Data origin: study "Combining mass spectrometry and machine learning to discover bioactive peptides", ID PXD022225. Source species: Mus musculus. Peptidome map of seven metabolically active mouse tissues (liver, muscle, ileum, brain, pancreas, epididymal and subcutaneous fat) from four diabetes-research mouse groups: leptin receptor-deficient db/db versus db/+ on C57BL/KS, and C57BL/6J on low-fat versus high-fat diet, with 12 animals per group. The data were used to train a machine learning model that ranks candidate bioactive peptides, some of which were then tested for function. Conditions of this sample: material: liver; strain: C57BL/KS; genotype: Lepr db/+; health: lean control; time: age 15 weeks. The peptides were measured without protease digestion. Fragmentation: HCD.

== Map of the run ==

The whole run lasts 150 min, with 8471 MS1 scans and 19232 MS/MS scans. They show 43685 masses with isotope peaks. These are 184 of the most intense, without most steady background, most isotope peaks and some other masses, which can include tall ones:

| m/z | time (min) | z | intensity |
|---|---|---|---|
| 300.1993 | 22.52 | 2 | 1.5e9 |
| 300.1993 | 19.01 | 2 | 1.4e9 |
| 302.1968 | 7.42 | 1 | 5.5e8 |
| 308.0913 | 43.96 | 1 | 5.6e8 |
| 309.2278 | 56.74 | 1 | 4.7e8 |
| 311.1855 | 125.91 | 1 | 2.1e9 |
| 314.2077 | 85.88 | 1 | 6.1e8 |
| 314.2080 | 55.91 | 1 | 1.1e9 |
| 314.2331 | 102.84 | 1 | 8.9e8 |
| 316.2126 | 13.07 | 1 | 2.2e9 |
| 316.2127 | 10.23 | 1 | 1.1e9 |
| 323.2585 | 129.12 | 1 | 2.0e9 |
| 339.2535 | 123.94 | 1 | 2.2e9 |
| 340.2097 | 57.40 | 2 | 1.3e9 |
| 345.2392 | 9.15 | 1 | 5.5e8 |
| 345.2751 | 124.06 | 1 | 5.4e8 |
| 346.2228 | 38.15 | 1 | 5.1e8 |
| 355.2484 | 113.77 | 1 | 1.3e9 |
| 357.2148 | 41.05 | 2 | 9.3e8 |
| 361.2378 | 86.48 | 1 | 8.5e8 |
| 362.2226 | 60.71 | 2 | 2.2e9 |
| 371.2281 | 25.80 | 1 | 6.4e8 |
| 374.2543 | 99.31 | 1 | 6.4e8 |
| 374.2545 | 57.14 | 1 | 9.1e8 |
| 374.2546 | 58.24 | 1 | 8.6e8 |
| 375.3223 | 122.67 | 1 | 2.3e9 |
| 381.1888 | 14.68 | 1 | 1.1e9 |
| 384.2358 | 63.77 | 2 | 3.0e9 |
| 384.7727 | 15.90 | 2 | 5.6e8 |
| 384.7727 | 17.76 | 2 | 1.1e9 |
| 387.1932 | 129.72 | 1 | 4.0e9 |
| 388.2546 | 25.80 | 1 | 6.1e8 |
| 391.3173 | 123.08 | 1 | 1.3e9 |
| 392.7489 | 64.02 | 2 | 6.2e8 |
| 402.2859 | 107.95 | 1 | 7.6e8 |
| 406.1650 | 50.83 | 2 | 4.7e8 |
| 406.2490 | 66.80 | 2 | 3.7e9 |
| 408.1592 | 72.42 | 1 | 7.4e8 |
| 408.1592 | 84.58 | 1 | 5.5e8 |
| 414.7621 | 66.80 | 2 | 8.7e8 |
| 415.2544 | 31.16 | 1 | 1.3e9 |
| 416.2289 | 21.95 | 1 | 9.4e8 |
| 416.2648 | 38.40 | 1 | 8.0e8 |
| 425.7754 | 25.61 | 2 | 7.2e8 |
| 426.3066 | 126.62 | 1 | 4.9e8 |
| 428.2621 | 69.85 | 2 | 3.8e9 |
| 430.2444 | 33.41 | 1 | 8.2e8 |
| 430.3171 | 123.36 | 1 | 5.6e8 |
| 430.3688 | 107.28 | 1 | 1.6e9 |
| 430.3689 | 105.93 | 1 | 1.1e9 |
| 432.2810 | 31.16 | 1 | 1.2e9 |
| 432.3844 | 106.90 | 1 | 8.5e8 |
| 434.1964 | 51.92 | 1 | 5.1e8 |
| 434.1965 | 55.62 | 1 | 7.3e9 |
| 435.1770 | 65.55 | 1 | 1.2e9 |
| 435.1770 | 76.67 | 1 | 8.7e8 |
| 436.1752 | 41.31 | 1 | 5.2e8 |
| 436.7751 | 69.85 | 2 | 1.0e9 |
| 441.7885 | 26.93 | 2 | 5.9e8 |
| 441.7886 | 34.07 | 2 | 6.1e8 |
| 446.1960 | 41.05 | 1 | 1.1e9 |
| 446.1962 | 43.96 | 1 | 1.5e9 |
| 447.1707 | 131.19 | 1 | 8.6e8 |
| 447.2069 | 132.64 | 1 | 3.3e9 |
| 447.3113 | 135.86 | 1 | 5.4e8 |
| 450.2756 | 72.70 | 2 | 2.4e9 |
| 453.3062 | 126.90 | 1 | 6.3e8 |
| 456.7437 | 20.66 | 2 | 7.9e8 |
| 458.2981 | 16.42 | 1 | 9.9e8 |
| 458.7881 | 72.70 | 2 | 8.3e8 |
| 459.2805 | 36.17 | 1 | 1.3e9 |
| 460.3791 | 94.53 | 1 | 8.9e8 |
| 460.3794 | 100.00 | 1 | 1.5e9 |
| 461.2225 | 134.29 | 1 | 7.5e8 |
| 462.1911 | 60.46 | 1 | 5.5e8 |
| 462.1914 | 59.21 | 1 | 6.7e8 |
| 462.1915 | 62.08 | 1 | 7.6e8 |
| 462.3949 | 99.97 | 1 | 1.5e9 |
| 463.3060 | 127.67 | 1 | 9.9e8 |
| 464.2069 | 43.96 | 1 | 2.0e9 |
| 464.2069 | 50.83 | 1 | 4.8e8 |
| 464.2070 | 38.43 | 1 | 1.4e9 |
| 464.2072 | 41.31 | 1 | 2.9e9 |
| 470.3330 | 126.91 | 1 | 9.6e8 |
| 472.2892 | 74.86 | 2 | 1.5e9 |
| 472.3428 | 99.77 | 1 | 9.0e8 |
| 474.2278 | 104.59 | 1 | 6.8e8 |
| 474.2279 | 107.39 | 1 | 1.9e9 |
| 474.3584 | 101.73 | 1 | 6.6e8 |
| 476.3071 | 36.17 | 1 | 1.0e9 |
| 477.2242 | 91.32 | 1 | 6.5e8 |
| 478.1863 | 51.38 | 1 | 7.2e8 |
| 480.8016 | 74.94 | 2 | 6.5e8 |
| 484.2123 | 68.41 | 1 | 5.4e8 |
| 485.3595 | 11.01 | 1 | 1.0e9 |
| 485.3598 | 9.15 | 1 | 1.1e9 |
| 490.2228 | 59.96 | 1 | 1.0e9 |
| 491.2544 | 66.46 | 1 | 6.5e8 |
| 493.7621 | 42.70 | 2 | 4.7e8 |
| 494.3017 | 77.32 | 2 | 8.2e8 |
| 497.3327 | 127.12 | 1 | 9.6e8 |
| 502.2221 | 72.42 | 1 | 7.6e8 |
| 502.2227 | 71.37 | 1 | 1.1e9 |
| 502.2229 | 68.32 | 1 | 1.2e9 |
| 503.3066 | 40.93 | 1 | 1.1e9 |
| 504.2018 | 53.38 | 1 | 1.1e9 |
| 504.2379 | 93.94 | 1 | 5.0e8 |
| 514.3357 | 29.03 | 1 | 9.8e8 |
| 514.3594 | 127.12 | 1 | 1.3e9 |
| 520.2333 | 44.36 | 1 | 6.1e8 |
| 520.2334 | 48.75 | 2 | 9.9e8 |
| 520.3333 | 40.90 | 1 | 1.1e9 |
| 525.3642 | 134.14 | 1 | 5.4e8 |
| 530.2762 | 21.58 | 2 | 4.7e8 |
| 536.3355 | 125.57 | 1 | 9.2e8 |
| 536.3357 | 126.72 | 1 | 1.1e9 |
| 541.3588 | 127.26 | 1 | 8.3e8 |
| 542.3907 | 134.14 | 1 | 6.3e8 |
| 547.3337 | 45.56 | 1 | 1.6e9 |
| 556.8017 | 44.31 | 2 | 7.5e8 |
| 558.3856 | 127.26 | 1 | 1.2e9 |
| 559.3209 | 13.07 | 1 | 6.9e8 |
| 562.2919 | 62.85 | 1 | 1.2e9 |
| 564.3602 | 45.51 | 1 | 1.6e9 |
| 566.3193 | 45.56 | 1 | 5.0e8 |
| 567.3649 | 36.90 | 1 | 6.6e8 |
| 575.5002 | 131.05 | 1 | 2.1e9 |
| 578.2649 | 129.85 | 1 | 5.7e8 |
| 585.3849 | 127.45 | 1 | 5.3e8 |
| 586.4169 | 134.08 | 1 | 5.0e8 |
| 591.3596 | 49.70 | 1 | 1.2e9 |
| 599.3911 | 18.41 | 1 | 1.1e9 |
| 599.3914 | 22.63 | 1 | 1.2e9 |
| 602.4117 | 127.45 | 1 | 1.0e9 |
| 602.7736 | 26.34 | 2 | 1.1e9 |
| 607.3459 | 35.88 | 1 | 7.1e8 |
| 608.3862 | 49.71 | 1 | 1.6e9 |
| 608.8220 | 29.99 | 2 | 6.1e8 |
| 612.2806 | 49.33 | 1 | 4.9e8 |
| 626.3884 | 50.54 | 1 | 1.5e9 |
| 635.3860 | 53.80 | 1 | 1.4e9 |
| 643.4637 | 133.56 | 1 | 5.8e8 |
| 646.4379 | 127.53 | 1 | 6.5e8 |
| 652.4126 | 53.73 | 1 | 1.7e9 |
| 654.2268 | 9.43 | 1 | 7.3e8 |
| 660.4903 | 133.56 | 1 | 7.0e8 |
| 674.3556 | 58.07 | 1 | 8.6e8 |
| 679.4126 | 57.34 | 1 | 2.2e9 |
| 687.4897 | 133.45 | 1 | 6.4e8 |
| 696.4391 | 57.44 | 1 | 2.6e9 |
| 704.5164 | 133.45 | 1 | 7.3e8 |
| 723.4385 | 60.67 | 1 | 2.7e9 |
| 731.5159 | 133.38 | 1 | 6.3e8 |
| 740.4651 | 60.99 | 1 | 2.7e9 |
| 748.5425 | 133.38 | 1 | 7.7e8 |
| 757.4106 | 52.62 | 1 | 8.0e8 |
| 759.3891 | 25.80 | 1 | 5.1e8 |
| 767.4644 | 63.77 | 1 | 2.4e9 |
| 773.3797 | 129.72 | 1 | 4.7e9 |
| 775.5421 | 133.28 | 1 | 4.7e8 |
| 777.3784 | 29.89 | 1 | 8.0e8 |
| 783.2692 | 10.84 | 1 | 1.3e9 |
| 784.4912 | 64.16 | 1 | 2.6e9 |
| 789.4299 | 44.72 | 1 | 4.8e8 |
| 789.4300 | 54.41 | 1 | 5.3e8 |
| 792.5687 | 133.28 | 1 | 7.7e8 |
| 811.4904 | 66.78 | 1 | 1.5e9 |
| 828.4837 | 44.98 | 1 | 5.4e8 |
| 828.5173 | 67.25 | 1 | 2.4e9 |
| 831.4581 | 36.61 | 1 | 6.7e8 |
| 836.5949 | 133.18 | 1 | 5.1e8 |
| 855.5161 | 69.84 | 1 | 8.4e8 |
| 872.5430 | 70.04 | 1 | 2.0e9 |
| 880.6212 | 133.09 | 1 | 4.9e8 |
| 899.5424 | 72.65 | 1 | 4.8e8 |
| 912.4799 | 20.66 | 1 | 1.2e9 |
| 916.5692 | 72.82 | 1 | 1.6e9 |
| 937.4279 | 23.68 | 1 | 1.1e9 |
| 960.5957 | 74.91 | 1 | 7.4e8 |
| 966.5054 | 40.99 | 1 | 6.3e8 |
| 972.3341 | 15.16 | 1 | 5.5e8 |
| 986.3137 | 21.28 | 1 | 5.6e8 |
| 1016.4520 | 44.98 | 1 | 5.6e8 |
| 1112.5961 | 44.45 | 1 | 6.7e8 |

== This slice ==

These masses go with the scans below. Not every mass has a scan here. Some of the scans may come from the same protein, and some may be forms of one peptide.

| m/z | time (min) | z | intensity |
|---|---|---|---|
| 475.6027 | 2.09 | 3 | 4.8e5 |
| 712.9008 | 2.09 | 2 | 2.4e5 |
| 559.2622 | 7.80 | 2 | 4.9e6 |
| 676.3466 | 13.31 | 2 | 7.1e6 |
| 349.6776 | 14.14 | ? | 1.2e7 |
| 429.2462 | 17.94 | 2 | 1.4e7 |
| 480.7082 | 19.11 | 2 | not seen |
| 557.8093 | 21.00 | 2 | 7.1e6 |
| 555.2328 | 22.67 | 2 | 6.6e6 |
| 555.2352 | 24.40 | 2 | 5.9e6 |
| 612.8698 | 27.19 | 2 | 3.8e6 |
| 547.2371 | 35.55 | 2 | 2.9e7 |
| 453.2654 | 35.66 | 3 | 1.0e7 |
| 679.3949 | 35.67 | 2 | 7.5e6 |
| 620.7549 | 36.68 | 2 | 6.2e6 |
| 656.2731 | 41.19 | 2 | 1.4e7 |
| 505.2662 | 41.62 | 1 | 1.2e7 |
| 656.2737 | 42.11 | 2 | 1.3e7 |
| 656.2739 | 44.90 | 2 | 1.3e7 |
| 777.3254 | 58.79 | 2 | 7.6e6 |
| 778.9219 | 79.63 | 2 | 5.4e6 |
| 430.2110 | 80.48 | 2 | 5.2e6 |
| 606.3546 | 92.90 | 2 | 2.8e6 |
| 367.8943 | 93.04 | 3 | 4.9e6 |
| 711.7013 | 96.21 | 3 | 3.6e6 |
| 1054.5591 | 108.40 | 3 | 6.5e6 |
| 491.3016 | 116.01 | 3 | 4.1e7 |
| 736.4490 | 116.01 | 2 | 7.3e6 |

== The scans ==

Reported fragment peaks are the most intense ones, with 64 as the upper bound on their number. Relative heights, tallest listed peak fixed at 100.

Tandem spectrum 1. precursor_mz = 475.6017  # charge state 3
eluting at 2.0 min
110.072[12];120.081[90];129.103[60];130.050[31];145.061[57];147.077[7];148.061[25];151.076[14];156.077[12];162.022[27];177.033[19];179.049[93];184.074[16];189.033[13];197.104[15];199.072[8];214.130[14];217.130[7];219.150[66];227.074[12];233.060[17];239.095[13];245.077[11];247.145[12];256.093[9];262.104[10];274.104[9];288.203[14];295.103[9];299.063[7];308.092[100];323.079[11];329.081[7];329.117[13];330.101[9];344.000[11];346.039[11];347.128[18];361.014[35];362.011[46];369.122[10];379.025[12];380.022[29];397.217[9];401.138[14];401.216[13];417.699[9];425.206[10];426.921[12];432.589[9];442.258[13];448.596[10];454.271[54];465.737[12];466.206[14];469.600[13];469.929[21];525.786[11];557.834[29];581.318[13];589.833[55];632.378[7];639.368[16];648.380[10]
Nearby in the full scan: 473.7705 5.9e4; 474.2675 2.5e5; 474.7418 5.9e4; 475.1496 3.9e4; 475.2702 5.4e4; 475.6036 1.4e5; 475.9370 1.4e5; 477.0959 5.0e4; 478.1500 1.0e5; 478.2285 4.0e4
Matches: {"FVKKEKKM(ox)KNE": "confident"}
Protein: UDP-glucuronosyltransferase (Ugt2b36, Q3UEP4)
Peak labels: 120.081 (Imm-F), 130.050 (y1-H2O), 148.061 (y1), 219.150 (a2), 245.077 (y2-NH3), 247.145 (b2), 262.104 (y2), 397.217 (y6++), 454.271 (precursor-CH4SO+++), 469.600 (precursor-H2O+++), 469.929 (precursor-NH3+++), 525.786 (y8++), 557.834 (y9-CH4SO++), 581.318 (y9-NH3++), 589.833 (y9++), 632.378 (b5)

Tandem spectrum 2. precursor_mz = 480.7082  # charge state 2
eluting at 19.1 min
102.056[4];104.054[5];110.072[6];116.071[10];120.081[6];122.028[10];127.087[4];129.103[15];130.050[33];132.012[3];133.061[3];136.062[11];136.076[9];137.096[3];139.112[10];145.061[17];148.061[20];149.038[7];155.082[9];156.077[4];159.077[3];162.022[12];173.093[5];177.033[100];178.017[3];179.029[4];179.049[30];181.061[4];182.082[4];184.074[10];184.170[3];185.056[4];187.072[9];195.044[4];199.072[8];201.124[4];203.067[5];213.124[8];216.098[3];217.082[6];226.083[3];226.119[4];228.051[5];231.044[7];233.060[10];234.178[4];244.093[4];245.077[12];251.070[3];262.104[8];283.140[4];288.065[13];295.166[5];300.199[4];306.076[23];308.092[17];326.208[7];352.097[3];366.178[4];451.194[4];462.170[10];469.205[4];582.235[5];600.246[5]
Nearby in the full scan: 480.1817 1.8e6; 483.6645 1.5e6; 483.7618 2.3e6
Matches: {"GPGAGEMVNE": "confident"}
Protein: Dihydrolipoyl dehydrogenase, mitochondrial (Dld, O08749)
Peak labels: 102.056 (Imm-E), 104.054 (Imm-M), 127.087 (a2), 130.050 (y1-H2O), 148.061 (y1), 155.082 (b2), 244.093 (y2-H2O), 245.077 (y2-NH3), 262.104 (y2), 283.140 (b4), 451.194 (b6-H2O), 469.205 (b6), 582.235 (b7-H2O), 600.246 (b7)

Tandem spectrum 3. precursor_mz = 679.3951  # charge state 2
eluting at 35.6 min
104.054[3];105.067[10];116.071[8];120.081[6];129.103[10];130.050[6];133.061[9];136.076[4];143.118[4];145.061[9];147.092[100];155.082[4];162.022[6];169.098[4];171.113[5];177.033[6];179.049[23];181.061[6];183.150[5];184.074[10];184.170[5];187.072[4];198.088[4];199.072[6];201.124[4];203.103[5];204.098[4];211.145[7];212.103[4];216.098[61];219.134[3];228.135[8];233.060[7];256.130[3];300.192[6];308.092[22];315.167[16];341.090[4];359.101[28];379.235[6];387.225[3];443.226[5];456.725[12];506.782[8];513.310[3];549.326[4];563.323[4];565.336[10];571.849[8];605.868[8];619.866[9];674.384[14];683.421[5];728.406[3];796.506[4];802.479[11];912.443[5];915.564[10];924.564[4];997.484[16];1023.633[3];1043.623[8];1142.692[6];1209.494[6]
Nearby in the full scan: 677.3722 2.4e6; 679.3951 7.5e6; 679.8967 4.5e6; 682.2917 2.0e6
Matches: {"SQVQLKGRDLLT": "confident"}
Protein: Ornithine transcarbamylase, mitochondrial (Otc, P11725)
Peak labels: 198.088 (b2-H2O), 199.072 (b2-NH3), 216.098 (b2), 315.167 (b3), 443.226 (b4), 506.782 (b9++), 513.310 (y9-H2O++), 563.323 (b10++), 571.849 (y10++), 619.866 (b11++), 674.384 (y6), 802.479 (y7), 915.564 (y8), 1043.623 (y9), 1142.692 (y10)

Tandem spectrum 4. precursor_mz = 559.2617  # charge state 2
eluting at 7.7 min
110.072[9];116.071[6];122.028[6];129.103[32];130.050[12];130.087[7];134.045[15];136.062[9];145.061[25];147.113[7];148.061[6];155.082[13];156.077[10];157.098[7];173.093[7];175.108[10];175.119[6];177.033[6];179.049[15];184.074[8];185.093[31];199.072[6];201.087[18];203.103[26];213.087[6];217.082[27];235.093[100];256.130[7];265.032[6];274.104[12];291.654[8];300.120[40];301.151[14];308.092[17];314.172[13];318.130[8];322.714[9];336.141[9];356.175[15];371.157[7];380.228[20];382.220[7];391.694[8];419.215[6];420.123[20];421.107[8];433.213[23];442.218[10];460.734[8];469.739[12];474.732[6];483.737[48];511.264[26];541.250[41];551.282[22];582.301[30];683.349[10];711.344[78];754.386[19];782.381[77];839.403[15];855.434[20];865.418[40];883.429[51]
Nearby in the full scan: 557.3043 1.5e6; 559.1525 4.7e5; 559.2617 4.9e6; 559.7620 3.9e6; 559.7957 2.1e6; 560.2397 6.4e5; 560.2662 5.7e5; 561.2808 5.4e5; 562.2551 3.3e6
Matches: {"RGPAEAEATTD": "confident"}
Protein: Twinfilin-1 (Twf1, Q91YR1)
Peak labels: 134.045 (y1), 155.082 (int GP), 173.093 (int AT), 175.108 (int TT-CO), 185.093 (int TT-H2O), 201.087 (int AE), 203.103 (int TT), 217.082 (y2-H2O), 235.093 (y2), 291.654 (b6++), 318.130 (y3-H2O), 336.141 (y3), 356.175 (b7++), 382.220 (b4), 391.694 (b8++), 433.213 (b9-H2O++), 442.218 (b9++), 483.737 (b10-H2O++), 511.264 (b5), 582.301 (b6), 683.349 (a7), 711.344 (b7), 754.386 (a8), 782.381 (b8), 855.434 (a9), 865.418 (b9-H2O), 883.429 (b9)

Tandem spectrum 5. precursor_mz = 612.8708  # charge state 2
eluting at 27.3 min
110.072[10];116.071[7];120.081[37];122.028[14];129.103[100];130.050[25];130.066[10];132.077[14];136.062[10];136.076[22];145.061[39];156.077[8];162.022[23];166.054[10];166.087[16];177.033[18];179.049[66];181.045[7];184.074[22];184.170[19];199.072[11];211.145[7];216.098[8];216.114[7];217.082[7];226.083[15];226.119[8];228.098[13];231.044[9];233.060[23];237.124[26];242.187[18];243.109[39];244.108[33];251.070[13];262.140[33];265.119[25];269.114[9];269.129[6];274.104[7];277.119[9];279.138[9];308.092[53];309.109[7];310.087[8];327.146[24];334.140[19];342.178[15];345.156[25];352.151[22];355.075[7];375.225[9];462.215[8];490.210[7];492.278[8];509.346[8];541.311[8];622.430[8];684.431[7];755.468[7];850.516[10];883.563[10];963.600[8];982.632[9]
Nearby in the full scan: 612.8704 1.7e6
Matches: {"NQVKAPLVLKD": "confident"}
Protein: Parkinson disease protein 7 homolog (Park7, Q99LX0)
Peak labels: 226.083 (b2-NH3), 243.109 (b2), 262.140 (y2), 342.178 (b3), 375.225 (y3), 541.311 (b5), 684.431 (y6), 755.468 (y7), 850.516 (b8), 883.563 (y8), 963.600 (b9), 982.632 (y9)

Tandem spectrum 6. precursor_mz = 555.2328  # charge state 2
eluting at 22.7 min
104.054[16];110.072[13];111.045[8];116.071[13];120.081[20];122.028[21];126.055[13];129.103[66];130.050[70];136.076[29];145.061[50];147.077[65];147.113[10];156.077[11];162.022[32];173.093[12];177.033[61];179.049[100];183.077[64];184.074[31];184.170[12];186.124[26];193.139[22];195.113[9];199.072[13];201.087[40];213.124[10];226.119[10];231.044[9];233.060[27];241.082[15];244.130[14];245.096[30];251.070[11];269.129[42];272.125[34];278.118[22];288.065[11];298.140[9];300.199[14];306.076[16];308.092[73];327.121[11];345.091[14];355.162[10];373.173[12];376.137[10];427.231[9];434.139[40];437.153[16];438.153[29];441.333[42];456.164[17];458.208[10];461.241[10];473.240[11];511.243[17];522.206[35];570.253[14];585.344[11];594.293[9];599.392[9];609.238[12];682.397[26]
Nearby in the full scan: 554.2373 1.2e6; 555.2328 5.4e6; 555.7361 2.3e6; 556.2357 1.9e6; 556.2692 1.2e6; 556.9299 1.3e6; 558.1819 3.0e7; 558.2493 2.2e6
Matches: {"(ac)-SAATQSPM(ox)MQ": "probable", "(ac)-SAATQSPMM(ox)Q": "unlikely"}
Protein: BAG family molecular chaperone regulator 3 (Bag3, Q9JLV1)
Peak labels for the first candidate: 104.054 (Imm-M), 130.050 (b1), 147.077 (y1), 173.093 (a2), 183.077 (b2-H2O), 201.087 (b2), 244.130 (a3), 272.125 (b3), 278.118 (y2), 355.162 (b4-H2O), 373.173 (b4), 376.137 (int PM(ox)M), 458.208 (y4-CH4SO), 522.206 (y4), 570.253 (b6-H2O), 609.238 (y5)

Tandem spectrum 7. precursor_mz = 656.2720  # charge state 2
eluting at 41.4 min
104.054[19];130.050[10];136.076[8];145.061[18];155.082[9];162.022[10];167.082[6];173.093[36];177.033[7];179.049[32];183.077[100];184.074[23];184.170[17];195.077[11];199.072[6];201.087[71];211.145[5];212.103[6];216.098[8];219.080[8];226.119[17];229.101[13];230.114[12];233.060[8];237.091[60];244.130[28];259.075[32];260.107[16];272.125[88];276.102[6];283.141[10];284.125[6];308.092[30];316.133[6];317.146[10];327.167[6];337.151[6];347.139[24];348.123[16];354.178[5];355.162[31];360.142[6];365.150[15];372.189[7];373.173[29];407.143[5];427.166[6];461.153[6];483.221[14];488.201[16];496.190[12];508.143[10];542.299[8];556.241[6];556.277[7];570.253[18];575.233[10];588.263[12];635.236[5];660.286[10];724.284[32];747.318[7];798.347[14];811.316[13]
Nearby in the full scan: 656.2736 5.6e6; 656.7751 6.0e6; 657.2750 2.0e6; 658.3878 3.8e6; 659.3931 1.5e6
Relative to scan 6, the neutral mass is about 202.08 Da heavier. Shared peaks include that scan's b1, b2, b3 and b4. Shifted by that mass: scan 6's y4 to 724.284 (y6 here), y5 to 811.316 (y7 here).
Matches: {"(ac)-SAATQSPMMQM(ox)A": "confident"}
Protein: BAG family molecular chaperone regulator 3 (Bag3, Q9JLV1)
Peak labels: 104.054 (Imm-M), 130.050 (b1), 173.093 (a2), 183.077 (b2-H2O), 201.087 (b2), 212.103 (int TQ-H2O), 216.098 (int QS), 219.080 (y2-H2O), 229.101 (int PM), 230.114 (int TQ), 237.091 (y2), 244.130 (a3), 260.107 (int MQ), 272.125 (b3), 276.102 (int QM(ox)), 316.133 (int SPM), 317.146 (int TQS), 347.139 (y3-H2O), 348.123 (y3-NH3), 355.162 (b4-H2O), 360.142 (int PMM), 365.150 (y3), 372.189 (int AATQ), 373.173 (b4), 407.143 (int MQM(ox)), 483.221 (b5-H2O), 488.201 (int PMMQ), 496.190 (y4), 570.253 (b6-H2O), 588.263 (b6), 635.236 (int PMMQM(ox)), 660.286 (y6-CH4SO), 724.284 (y6), 747.318 (y7-CH4SO), 798.347 (b8-H2O), 811.316 (y7)

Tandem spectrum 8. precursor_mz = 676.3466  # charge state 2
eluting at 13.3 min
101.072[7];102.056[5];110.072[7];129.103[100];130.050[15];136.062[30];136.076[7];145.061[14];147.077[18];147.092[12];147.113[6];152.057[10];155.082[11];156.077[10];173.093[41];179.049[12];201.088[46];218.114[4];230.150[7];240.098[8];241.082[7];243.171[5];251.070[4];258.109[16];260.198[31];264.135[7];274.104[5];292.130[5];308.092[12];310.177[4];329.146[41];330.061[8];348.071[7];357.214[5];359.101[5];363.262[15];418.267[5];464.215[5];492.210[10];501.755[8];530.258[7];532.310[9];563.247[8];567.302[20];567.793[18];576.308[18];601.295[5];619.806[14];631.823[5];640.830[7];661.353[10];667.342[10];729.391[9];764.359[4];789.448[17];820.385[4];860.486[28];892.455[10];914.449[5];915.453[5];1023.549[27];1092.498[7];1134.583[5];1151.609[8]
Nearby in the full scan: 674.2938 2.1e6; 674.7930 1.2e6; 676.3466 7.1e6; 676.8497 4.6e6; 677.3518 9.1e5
Matches: {"AEQYAKENGTKL": "confident"}
Protein: Ornithine transcarbamylase, mitochondrial (Otc, P11725)
Peak labels: 101.072 (Imm-Q), 102.056 (Imm-E), 136.076 (Imm-Y), 173.093 (a2), 201.088 (b2), 230.150 (int TK), 240.098 (int EQ-H2O), 243.171 (y2-NH3), 258.109 (int EQ), 260.198 (y2), 264.135 (int QY-CO), 292.130 (int QY), 329.146 (b3), 418.267 (y4), 464.215 (a4), 492.210 (b4), 532.310 (y5), 563.247 (b5), 567.302 (y10-H2O++), 567.793 (y10-NH3++), 576.308 (y10++), 631.823 (y11-H2O++), 640.830 (y11++), 661.353 (y6), 667.342 (precursor-H2O++), 789.448 (y7), 820.385 (b7), 860.486 (y8), 1023.549 (y9), 1092.498 (b10), 1134.583 (y10-NH3), 1151.609 (y10)

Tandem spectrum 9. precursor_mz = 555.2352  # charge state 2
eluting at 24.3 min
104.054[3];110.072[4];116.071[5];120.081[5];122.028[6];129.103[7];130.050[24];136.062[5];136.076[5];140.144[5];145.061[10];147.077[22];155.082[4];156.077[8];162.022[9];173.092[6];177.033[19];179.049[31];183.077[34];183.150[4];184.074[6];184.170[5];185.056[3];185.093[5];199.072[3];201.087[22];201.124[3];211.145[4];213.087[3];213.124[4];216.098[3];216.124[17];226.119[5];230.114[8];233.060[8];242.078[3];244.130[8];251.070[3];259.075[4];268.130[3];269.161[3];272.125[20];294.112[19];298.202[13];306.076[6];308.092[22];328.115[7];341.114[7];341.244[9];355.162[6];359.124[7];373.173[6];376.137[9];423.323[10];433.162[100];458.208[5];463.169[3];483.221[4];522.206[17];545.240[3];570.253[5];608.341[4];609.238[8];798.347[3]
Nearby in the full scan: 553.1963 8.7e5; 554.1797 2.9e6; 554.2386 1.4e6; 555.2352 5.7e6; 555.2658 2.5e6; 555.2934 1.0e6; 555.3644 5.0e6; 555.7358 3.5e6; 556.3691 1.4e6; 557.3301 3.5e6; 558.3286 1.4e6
Same precursor as scan 6, but 2 min later. A modification may sit on another residue here, which would move the fragments between the two sites. The peaks in common include that scan's b1, b2, b3, b4, y1, y4 and y5.
Matches: {"(ac)-SAATQSPMM(ox)Q": "confident"}
Protein: BAG family molecular chaperone regulator 3 (Bag3, Q9JLV1)
Peak labels: 104.054 (Imm-M), 130.050 (b1), 147.077 (y1), 173.092 (a2), 183.077 (b2-H2O), 201.087 (b2), 230.114 (y2-CH4SO), 244.130 (a3), 272.125 (b3), 294.112 (y2), 355.162 (b4-H2O), 373.173 (b4), 376.137 (int PMM(ox)), 458.208 (y4-CH4SO), 463.169 (int SPMM(ox)), 483.221 (b5-H2O), 522.206 (y4), 545.240 (y5-CH4SO), 570.253 (b6-H2O), 609.238 (y5), 798.347 (b8-H2O)

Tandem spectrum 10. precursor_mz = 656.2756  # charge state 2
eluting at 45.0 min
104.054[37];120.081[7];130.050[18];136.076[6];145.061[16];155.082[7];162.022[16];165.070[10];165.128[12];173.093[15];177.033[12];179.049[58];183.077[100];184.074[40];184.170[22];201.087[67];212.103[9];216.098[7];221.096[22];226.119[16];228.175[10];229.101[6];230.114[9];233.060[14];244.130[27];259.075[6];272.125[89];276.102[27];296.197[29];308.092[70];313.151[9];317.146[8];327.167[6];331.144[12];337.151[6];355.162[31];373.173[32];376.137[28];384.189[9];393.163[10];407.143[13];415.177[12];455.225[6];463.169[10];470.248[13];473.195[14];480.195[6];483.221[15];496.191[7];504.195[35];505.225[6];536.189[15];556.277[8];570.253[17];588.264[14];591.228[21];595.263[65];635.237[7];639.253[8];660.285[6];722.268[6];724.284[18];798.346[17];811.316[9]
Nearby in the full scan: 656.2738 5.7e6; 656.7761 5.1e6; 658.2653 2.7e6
Same precursor as scan 7, but 4 min later. A modification may sit on another residue here, which would move the fragments between the two sites. Shared peaks include scan 7's b1, b2, b3, b4, b6, y4, y6 and y7.
Matches: {"(ac)-SAATQSPMM(ox)QMA": "likely", "(ac)-SAATQSPM(ox)MQMA": "unlikely"}
Protein: BAG family molecular chaperone regulator 3 (Bag3, Q9JLV1)
Peak labels for the first candidate: 104.054 (Imm-M), 130.050 (b1), 173.093 (a2), 183.077 (b2-H2O), 201.087 (b2), 212.103 (int TQ-H2O), 216.098 (int QS), 221.096 (y2), 229.101 (int PM), 230.114 (int TQ), 244.130 (a3), 272.125 (b3), 276.102 (int M(ox)Q), 313.151 (int QSP), 317.146 (int TQS), 331.144 (y3-H2O), 355.162 (b4-H2O), 373.173 (b4), 376.137 (int PMM(ox)), 407.143 (int MM(ox)Q), 463.169 (int SPMM(ox)), 483.221 (b5-H2O), 496.191 (y4), 504.195 (int PMM(ox)Q), 570.253 (b6-H2O), 588.264 (b6), 635.237 (int PMM(ox)QM), 660.285 (y6-CH4SO), 724.284 (y6), 798.346 (b8-H2O), 811.316 (y7)

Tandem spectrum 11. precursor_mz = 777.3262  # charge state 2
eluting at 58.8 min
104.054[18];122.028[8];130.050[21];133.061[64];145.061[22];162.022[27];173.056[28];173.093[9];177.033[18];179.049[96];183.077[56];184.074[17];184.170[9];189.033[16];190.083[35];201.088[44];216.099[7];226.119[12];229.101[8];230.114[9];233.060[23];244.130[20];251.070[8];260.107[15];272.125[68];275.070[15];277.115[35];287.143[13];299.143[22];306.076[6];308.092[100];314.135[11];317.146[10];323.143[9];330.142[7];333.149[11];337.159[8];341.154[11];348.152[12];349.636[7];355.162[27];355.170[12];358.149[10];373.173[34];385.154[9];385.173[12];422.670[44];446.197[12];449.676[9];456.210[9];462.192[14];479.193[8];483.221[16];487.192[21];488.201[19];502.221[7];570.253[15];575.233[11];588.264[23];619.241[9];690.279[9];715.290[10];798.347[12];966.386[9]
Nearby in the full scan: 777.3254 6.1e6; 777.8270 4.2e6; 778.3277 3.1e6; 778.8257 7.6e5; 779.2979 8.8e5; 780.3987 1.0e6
Compared with scan 7, this peptide measures about 242.11 Da heavier. Shared peaks include that scan's b1, b2, b3, b4 and b6. Moved by the same mass: scan 7's y2 to 479.193 (y5 here), y6 to 966.386 (y9 here).
Matches: {"(ac)-SAATQSPMMQMASGN": "confident"}
Protein: BAG family molecular chaperone regulator 3 (Bag3, Q9JLV1)
Peak labels: 104.054 (Imm-M), 130.050 (b1), 133.061 (y1), 145.061 (int SG), 173.056 (y2-NH3), 173.093 (a2), 183.077 (b2-H2O), 190.083 (y2), 201.088 (b2), 216.099 (int QS), 229.101 (int PM), 230.114 (int TQ), 244.130 (a3), 260.107 (int MQ), 272.125 (b3), 277.115 (y3), 317.146 (int TQS), 330.142 (y4-H2O), 348.152 (y4), 355.162 (b4-H2O), 373.173 (b4), 479.193 (y5), 483.221 (b5-H2O), 488.201 (int PMMQ), 570.253 (b6-H2O), 588.264 (b6), 619.241 (int PMMQM), 690.279 (int PMMQMA), 798.347 (b8-H2O), 966.386 (y9)

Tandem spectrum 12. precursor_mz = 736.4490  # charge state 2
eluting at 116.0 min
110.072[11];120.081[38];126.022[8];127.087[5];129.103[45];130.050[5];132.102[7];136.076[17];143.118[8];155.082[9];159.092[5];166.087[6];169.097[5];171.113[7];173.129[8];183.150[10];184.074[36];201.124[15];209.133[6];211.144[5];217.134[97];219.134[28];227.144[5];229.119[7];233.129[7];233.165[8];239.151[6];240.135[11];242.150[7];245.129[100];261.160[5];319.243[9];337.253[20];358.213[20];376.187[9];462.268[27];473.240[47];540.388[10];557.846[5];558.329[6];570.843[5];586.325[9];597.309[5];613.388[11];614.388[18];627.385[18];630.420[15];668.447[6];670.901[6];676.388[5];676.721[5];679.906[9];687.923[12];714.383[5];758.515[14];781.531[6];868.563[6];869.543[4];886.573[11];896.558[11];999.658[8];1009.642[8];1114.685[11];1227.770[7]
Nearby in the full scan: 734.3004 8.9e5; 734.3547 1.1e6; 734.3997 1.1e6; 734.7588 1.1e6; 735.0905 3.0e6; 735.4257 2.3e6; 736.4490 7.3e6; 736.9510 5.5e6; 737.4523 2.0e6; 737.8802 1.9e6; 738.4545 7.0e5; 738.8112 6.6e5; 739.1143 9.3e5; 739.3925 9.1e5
Matches: {"PFLDIQKKLGISL": "confident"}
Protein: NADH dehydrogenase [ubiquinone] iron-sulfur protein 5 (Ndufs5, Q99LY9)
Peak labels: 120.081 (Imm-F), 132.102 (y1), 143.118 (int LG-CO), 171.113 (int LG), 201.124 (y2-H2O), 217.134 (a2), 219.134 (y2), 229.119 (int LD), 233.165 (int FL-CO), 242.150 (int IQ), 245.129 (b2), 261.160 (int FL), 358.213 (b3), 376.187 (int FLD), 473.240 (b4), 557.846 (y10++), 558.329 (a5), 570.843 (b10++), 586.325 (b5), 613.388 (y6-NH3), 614.388 (y11++), 627.385 (b11++), 630.420 (y6), 670.901 (b12++), 687.923 (y12++), 714.383 (b6), 758.515 (y7), 868.563 (y8-H2O), 869.543 (y8-NH3), 886.573 (y8), 999.658 (y9), 1114.685 (y10), 1227.770 (y11)

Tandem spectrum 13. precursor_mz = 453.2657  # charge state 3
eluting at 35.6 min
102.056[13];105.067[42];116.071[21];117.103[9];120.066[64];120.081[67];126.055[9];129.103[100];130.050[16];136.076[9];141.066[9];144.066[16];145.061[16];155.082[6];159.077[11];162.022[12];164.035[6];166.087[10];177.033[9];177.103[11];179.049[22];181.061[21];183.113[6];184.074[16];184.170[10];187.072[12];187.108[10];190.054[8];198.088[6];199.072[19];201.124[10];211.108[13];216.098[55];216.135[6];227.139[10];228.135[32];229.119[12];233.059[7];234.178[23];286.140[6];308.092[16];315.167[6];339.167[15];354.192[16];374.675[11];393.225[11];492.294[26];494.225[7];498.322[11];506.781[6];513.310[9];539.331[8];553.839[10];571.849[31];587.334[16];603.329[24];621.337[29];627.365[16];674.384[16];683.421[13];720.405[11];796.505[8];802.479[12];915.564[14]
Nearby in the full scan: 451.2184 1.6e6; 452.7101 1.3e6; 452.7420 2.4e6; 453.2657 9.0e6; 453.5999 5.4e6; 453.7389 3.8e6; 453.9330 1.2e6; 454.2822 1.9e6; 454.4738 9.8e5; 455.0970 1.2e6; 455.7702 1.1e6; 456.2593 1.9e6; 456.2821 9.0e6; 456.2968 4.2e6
The same neutral mass as scan 3, at another charge and at about the same time. Shared peaks include that scan's b2, b3, b9++, y6, y7, y8 and y10++.
Matches: {"SQVQLKGRDLLT": "confident"}
Protein: Ornithine transcarbamylase, mitochondrial (Otc, P11725)
Peak labels: 102.056 (y1-H2O), 120.066 (y1), 198.088 (b2-H2O), 199.072 (b2-NH3), 216.098 (b2), 315.167 (b3), 506.781 (b9++), 513.310 (y9-H2O++), 571.849 (y10++), 627.365 (y11-NH3++), 674.384 (y6), 802.479 (y7), 915.564 (y8)

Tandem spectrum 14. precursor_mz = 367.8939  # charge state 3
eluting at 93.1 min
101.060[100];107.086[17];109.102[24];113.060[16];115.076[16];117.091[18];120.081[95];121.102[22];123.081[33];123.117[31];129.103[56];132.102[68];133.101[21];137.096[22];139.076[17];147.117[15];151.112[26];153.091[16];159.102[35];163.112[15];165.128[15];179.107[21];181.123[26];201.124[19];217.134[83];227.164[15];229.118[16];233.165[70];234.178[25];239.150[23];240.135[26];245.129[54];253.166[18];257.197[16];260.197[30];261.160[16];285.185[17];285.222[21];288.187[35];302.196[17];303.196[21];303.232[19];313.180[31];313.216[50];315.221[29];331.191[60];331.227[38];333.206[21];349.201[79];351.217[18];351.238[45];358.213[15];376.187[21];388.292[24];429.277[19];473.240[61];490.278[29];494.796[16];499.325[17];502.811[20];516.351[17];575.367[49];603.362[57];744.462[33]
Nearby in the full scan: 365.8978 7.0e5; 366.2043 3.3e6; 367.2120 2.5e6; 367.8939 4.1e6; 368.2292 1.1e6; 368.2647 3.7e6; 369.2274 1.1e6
Relative to scan 12, this peptide measures about 370.22 Da lighter. The peaks in common include scan 12's b2, b3, b4 and y1. Shifted by that mass, divided by the ion's charge: that scan's y6 to 260.197 (y2 here), y7 to 388.292 (y3 here), y8 to 516.351 (y4 here), y10 to 744.462 (y6 here), y11++ to 429.277 (y7++ here).
Matches: {"PFLDIQKKL": "confident"}
Protein: NADH dehydrogenase [ubiquinone] iron-sulfur protein 5 (Ndufs5, Q99LY9)
Peak labels: 120.081 (Imm-F), 132.102 (y1), 217.134 (a2), 245.129 (b2), 260.197 (y2), 315.221 (y5++), 358.213 (b3), 376.187 (int FLD), 388.292 (y3), 429.277 (y7++), 473.240 (b4), 499.325 (y4-NH3), 502.811 (y8++), 516.351 (y4), 744.462 (y6)

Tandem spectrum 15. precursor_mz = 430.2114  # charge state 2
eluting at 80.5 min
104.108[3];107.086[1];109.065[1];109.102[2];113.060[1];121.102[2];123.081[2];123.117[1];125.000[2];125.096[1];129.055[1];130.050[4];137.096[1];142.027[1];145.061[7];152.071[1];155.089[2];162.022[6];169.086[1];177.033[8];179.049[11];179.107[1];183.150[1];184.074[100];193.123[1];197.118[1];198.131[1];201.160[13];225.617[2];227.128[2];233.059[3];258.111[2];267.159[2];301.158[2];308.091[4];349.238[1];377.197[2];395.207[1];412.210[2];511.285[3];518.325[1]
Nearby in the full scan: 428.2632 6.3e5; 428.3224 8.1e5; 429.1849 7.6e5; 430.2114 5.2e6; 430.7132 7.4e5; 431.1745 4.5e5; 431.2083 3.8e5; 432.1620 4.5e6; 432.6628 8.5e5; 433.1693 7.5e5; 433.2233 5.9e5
Matches: no peptide assigned

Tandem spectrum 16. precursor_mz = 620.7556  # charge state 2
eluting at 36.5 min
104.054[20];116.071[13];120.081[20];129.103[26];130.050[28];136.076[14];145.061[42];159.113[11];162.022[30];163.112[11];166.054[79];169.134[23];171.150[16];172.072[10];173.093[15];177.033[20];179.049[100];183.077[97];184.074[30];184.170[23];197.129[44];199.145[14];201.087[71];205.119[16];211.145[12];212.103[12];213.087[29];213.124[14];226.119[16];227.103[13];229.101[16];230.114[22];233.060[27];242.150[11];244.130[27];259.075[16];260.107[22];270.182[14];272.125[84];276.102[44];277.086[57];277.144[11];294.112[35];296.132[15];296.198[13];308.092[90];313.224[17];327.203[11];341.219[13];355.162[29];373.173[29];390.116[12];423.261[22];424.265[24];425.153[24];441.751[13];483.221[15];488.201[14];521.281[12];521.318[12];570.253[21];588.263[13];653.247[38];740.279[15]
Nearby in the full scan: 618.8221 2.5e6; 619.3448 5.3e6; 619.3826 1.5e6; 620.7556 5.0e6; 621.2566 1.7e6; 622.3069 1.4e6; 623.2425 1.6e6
Compared with scan 7, the neutral mass is about 71.03 Da lighter. The peaks in common include that scan's b1, b2, b3, b4 and b6. Shifted by that mass: that scan's y2 to 166.054 (y1 here), y3 to 294.112 (y2 here), y4 to 425.153 (y3 here), y6 to 653.247 (y5 here), y7 to 740.279 (y6 here).
Matches: {"(ac)-SAATQSPMMQM(ox)": "confident"}
Protein: BAG family molecular chaperone regulator 3 (Bag3, Q9JLV1)
Peak labels: 104.054 (Imm-M), 130.050 (b1), 166.054 (y1), 173.093 (a2), 183.077 (b2-H2O), 201.087 (b2), 229.101 (int PM), 230.114 (y2-CH4SO), 244.130 (a3), 260.107 (int MQ), 272.125 (b3), 276.102 (y2-H2O), 277.086 (y2-NH3), 294.112 (y2), 355.162 (b4-H2O), 373.173 (b4), 425.153 (y3), 483.221 (b5-H2O), 488.201 (int PMMQ), 570.253 (b6-H2O), 588.263 (b6), 653.247 (y5), 740.279 (y6)

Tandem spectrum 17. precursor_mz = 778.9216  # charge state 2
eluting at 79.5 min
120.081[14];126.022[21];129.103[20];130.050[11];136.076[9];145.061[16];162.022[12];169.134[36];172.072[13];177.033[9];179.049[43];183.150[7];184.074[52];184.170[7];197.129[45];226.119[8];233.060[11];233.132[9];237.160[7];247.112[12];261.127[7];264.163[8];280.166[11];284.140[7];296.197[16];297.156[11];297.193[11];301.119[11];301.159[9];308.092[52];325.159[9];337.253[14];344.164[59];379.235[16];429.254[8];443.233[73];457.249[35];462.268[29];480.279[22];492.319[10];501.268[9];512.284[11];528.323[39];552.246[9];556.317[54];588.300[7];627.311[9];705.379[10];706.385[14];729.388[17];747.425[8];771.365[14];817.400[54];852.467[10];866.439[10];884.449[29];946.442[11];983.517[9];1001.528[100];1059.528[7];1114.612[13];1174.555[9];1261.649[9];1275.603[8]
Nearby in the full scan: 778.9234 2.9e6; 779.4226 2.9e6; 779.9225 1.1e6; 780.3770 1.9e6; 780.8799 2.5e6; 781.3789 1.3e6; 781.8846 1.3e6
Matches: {"VPVM(ox)IPAQSKDGSIV": "probable"}
Protein: Coxsackievirus and adenovirus receptor homolog (Cxadr, P97792)
Peak labels: 169.134 (a2), 197.129 (b2), 296.197 (b3), 297.156 (int PAQ), 344.164 (int PVM(ox)), 379.235 (b4-CH4SO), 443.233 (b4), 457.249 (int PVM(ox)I), 492.319 (b5-CH4SO), 501.268 (y10++), 512.284 (int PAQSK), 528.323 (a5), 556.317 (b5), 627.311 (int PAQSKD), 705.379 (y7), 729.388 (y14++), 852.467 (b8), 983.517 (y10-H2O), 1001.528 (y10), 1114.612 (y11), 1261.649 (y12)

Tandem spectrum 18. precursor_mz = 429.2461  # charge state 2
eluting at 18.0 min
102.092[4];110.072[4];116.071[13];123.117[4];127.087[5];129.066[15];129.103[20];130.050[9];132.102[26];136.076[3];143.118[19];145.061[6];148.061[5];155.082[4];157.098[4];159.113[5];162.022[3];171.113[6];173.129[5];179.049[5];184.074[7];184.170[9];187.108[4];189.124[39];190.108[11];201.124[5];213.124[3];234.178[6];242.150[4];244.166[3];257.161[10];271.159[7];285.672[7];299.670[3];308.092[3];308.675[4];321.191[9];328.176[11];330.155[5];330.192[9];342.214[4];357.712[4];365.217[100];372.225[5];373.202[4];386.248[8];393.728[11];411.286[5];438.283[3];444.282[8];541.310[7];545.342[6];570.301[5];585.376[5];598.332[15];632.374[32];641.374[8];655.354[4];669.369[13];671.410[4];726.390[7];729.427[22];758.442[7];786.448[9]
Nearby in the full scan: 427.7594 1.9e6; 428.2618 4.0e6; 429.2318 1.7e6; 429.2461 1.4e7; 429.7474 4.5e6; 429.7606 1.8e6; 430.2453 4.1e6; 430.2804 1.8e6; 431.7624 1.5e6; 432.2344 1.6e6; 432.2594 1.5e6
Matches: {"AGPSRTVGL": "confident"}
Protein: Glycerol-3-phosphate dehydrogenase, mitochondrial (Gpd2, Q64521)
Peak labels: 127.087 (int GP-CO), 129.066 (b2), 129.103 (int VG-CO), 132.102 (y1), 155.082 (int GP), 157.098 (int VG), 171.113 (y2-H2O), 173.129 (int TV-CO), 189.124 (y2), 201.124 (int TV), 365.217 (y7++), 393.728 (y8++), 541.310 (int PSRTV), 545.342 (y5), 570.301 (b6), 598.332 (int PSRTVG), 632.374 (y6), 641.374 (a7), 669.369 (b7), 726.390 (b8), 729.427 (y7), 786.448 (y8)

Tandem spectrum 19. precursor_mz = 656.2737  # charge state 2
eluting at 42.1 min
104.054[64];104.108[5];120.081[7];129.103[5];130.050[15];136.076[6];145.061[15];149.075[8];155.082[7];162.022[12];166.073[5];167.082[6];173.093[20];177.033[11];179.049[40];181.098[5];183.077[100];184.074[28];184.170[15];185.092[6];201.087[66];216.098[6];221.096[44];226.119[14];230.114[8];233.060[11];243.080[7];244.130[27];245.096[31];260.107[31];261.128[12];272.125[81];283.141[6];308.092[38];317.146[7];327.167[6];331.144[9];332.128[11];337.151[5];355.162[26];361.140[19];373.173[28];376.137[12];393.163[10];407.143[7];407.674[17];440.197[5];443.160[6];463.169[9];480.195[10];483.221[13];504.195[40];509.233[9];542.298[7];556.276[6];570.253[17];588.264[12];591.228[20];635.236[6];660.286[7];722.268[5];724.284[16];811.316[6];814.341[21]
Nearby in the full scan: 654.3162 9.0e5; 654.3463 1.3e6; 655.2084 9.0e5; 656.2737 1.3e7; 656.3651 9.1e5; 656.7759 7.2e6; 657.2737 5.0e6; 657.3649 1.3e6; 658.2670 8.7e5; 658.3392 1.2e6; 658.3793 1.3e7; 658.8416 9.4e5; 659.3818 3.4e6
The same precursor as scan 7. A modification may sit on another residue here, which would move the fragments between the two sites. Shared peaks include scan 7's b1, b2, b3, b4, b6, y6 and y7.
Matches: {"(ac)-SAATQSPM(ox)MQMA": "confident"}
Protein: BAG family molecular chaperone regulator 3 (Bag3, Q9JLV1)
Peak labels: 104.054 (Imm-M), 130.050 (b1), 167.082 (int SP-H2O), 173.093 (a2), 183.077 (b2-H2O), 185.092 (int SP), 201.087 (b2), 216.098 (int QS), 221.096 (y2), 230.114 (int TQ), 244.130 (a3), 245.096 (int PM(ox)), 260.107 (int MQ), 272.125 (b3), 317.146 (int TQS), 331.144 (y3-H2O), 332.128 (y3-NH3), 355.162 (b4-H2O), 373.173 (b4), 376.137 (int PM(ox)M), 407.143 (int M(ox)MQ), 463.169 (y4-NH3), 480.195 (y4), 483.221 (b5-H2O), 504.195 (int PM(ox)MQ), 570.253 (b6-H2O), 588.264 (b6), 635.236 (int PM(ox)MQM), 660.286 (y6-CH4SO), 724.284 (y6), 811.316 (y7), 814.341 (b8-H2O)

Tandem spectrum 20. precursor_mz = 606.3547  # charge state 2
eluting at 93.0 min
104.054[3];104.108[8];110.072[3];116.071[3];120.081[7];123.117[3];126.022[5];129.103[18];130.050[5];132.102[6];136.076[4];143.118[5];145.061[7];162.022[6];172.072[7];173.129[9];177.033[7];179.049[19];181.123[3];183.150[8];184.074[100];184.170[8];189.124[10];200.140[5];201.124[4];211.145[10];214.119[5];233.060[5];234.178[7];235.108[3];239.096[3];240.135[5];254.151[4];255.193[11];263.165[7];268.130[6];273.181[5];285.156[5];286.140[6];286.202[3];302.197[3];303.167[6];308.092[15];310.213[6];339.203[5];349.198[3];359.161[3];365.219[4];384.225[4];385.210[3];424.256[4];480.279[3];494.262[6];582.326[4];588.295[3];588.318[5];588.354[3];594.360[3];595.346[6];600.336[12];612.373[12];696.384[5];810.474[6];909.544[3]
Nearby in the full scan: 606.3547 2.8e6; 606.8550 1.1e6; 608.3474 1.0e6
Matches: {"AKEASIPIVNGL": "confident"}
Protein: Ornithine transcarbamylase, mitochondrial (Otc, P11725)
Peak labels: 132.102 (y1), 189.124 (y2), 200.140 (b2), 285.156 (y3-H2O), 286.140 (y3-NH3), 303.167 (y3), 349.198 (b7++), 384.225 (y4-H2O), 385.210 (y4-NH3), 582.326 (b6-H2O), 595.346 (y6-NH3), 600.336 (b6), 612.373 (y6), 810.474 (b8), 909.544 (b9)

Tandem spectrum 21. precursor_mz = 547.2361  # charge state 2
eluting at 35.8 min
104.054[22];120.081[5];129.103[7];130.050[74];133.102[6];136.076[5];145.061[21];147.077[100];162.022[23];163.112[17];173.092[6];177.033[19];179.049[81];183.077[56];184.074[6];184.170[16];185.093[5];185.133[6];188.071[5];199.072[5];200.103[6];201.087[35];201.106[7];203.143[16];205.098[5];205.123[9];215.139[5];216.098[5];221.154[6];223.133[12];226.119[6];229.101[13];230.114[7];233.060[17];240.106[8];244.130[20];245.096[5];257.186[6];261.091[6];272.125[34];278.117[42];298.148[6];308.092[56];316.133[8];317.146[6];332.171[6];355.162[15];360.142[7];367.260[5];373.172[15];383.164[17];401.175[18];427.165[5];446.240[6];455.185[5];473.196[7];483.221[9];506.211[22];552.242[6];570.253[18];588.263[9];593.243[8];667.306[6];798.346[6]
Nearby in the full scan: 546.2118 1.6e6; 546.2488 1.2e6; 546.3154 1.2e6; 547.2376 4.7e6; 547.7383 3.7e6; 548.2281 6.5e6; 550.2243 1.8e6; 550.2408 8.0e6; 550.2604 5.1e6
Relative to scan 6, this peptide measures about 15.99 Da lighter. The peaks in common include scan 6's b1, b2, b3, b4, y1 and y2. Moved by the same mass: scan 6's y4 to 506.211, y5 to 593.243.
Matches: {"(ac)-SAATQSPMMQ": "confident"}
Protein: BAG family molecular chaperone regulator 3 (Bag3, Q9JLV1)
Peak labels: 104.054 (Imm-M), 130.050 (b1), 147.077 (y1), 173.092 (a2), 183.077 (b2-H2O), 185.093 (int SP), 201.087 (b2), 201.106 (int PM-CO), 216.098 (int QS), 229.101 (int PM), 230.114 (int TQ), 244.130 (a3), 261.091 (y2-NH3), 272.125 (b3), 278.117 (y2), 316.133 (int SPM), 317.146 (int TQS), 355.162 (b4-H2O), 360.142 (int PMM), 373.172 (b4), 483.221 (b5-H2O), 506.211 (y4), 570.253 (b6-H2O), 588.263 (b6), 593.243 (y5), 667.306 (b7-H2O), 798.346 (b8-H2O)

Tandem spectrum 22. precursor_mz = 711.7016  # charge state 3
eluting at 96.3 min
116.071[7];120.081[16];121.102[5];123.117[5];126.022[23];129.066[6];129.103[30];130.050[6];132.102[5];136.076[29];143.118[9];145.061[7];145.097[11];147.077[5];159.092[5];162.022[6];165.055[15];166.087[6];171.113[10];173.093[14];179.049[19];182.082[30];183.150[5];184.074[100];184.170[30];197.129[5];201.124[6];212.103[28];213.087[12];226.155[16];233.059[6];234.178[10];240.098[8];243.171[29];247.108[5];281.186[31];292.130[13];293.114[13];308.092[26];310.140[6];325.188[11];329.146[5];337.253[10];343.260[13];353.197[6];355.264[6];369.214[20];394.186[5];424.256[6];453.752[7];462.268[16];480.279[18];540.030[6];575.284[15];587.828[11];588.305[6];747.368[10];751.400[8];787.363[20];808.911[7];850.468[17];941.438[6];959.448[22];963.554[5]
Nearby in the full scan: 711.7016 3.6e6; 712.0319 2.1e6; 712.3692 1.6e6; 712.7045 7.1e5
Matches: {"ATPKGYEPDPNIVKLAEQY": "probable"}
Protein: Ornithine transcarbamylase, mitochondrial (Otc, P11725)
Peak labels: 136.076 (Imm-Y), 145.097 (a2), 173.093 (b2), 182.082 (y1), 292.130 (y2-H2O), 293.114 (y2-NH3), 310.140 (y2), 325.188 (int PNI), 329.146 (int AEQ), 424.256 (int PNIV), 575.284 (int PKGYE), 587.828 (y10++), 747.368 (b7), 751.400 (y6), 850.468 (y7), 941.438 (b9-H2O), 959.448 (b9), 963.554 (y8)

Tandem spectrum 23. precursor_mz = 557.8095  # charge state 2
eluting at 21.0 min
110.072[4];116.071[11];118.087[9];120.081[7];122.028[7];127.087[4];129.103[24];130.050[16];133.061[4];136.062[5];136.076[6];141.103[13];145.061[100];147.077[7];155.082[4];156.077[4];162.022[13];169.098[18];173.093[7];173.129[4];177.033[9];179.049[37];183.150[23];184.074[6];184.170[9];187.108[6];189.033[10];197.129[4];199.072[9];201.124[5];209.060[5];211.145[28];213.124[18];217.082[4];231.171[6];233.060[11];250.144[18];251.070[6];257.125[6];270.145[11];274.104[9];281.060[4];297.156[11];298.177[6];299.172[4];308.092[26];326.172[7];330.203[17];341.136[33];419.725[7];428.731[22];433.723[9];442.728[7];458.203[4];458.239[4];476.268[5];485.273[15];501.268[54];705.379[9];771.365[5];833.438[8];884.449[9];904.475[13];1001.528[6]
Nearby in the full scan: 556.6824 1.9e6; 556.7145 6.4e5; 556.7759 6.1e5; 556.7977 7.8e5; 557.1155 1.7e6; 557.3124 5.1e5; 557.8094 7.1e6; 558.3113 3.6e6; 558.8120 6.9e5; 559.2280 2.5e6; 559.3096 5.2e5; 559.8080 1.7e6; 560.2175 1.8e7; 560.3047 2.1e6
Compared with scan 17, the neutral mass is about 442.22 Da lighter. The peaks in common include scan 17's y7, y10 and y10++.
Matches: {"IPAQSKDGSIV": "confident"}
Protein: Coxsackievirus and adenovirus receptor homolog (Cxadr, P97792)
Peak labels: 118.087 (y1), 183.150 (a2), 211.145 (b2), 231.171 (y2), 297.156 (int PAQ), 433.723 (b9-H2O++), 442.728 (b9++), 501.268 (y10++), 705.379 (y7), 833.438 (y8), 884.449 (b9), 904.475 (y9), 1001.528 (y10)

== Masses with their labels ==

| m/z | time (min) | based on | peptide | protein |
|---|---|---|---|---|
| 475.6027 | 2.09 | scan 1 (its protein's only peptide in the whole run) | FVKKEKKM(ox)KNE | Ugt2b36 (rests on one peptide) |
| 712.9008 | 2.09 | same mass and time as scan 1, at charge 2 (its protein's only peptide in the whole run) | FVKKEKKM(ox)KNE | Ugt2b36 (rests on one peptide) |
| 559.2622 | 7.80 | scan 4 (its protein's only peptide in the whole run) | RGPAEAEATTD | Twf1 (rests on one peptide) |
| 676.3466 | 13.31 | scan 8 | AEQYAKENGTKL | Otc |
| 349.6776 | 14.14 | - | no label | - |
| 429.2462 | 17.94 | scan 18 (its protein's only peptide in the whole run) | AGPSRTVGL | Gpd2 (rests on one peptide) |
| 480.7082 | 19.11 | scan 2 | GPGAGEMVNE | Dld |
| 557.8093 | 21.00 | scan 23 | IPAQSKDGSIV | Cxadr |
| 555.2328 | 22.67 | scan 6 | (ac)-SAATQSPM(ox)MQ (site uncertain) | Bag3 |
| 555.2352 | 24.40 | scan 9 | (ac)-SAATQSPMM(ox)Q | Bag3 |
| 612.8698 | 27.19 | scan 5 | NQVKAPLVLKD | Park7 |
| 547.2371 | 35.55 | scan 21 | (ac)-SAATQSPMMQ | Bag3 |
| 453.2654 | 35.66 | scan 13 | SQVQLKGRDLLT | Otc |
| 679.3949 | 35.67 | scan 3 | SQVQLKGRDLLT | Otc |
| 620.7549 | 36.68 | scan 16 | (ac)-SAATQSPMMQM(ox) | Bag3 |
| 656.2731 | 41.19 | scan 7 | (ac)-SAATQSPMMQM(ox)A | Bag3 |
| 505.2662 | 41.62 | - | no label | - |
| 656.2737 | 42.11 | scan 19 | (ac)-SAATQSPM(ox)MQMA | Bag3 |
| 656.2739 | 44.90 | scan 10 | (ac)-SAATQSPMM(ox)QMA (site uncertain) | Bag3 |
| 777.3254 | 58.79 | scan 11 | (ac)-SAATQSPMMQMASGN | Bag3 |
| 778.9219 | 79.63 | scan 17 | VPVM(ox)IPAQSKDGSIV | Cxadr |
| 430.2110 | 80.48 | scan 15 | no label | - |
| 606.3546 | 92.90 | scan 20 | AKEASIPIVNGL | Otc |
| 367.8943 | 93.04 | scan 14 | PFLDIQKKL | Ndufs5 |
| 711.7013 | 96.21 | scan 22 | ATPKGYEPDPNIVKLAEQY | Otc |
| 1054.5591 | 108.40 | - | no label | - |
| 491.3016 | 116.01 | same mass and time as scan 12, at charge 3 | PFLDIQKKLGISL | Ndufs5 |
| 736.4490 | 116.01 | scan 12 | PFLDIQKKLGISL | Ndufs5 |

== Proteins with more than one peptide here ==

- Scans 3, 8, 13, 20 and 22: 4 peptides of Ornithine transcarbamylase, mitochondrial (Otc, P11725). These scans cover residues 33-44, 152-163 and 218-244 of its 354 residues.
- Scans 6, 7, 9, 10, 11, 16, 19 and 21: 4 peptides of BAG family molecular chaperone regulator 3 (Bag3, Q9JLV1). These scans cover residues 2-16 of its 577 residues.
- Scans 12 and 14: 2 peptides of NADH dehydrogenase [ubiquinone] iron-sulfur protein 5 (Ndufs5, Q99LY9). These scans cover residues 2-14 of its 106 residues.
- Scans 17 and 23: 2 peptides of Coxsackievirus and adenovirus receptor homolog (Cxadr, P97792). These scans cover residues 351-365 of its 365 residues.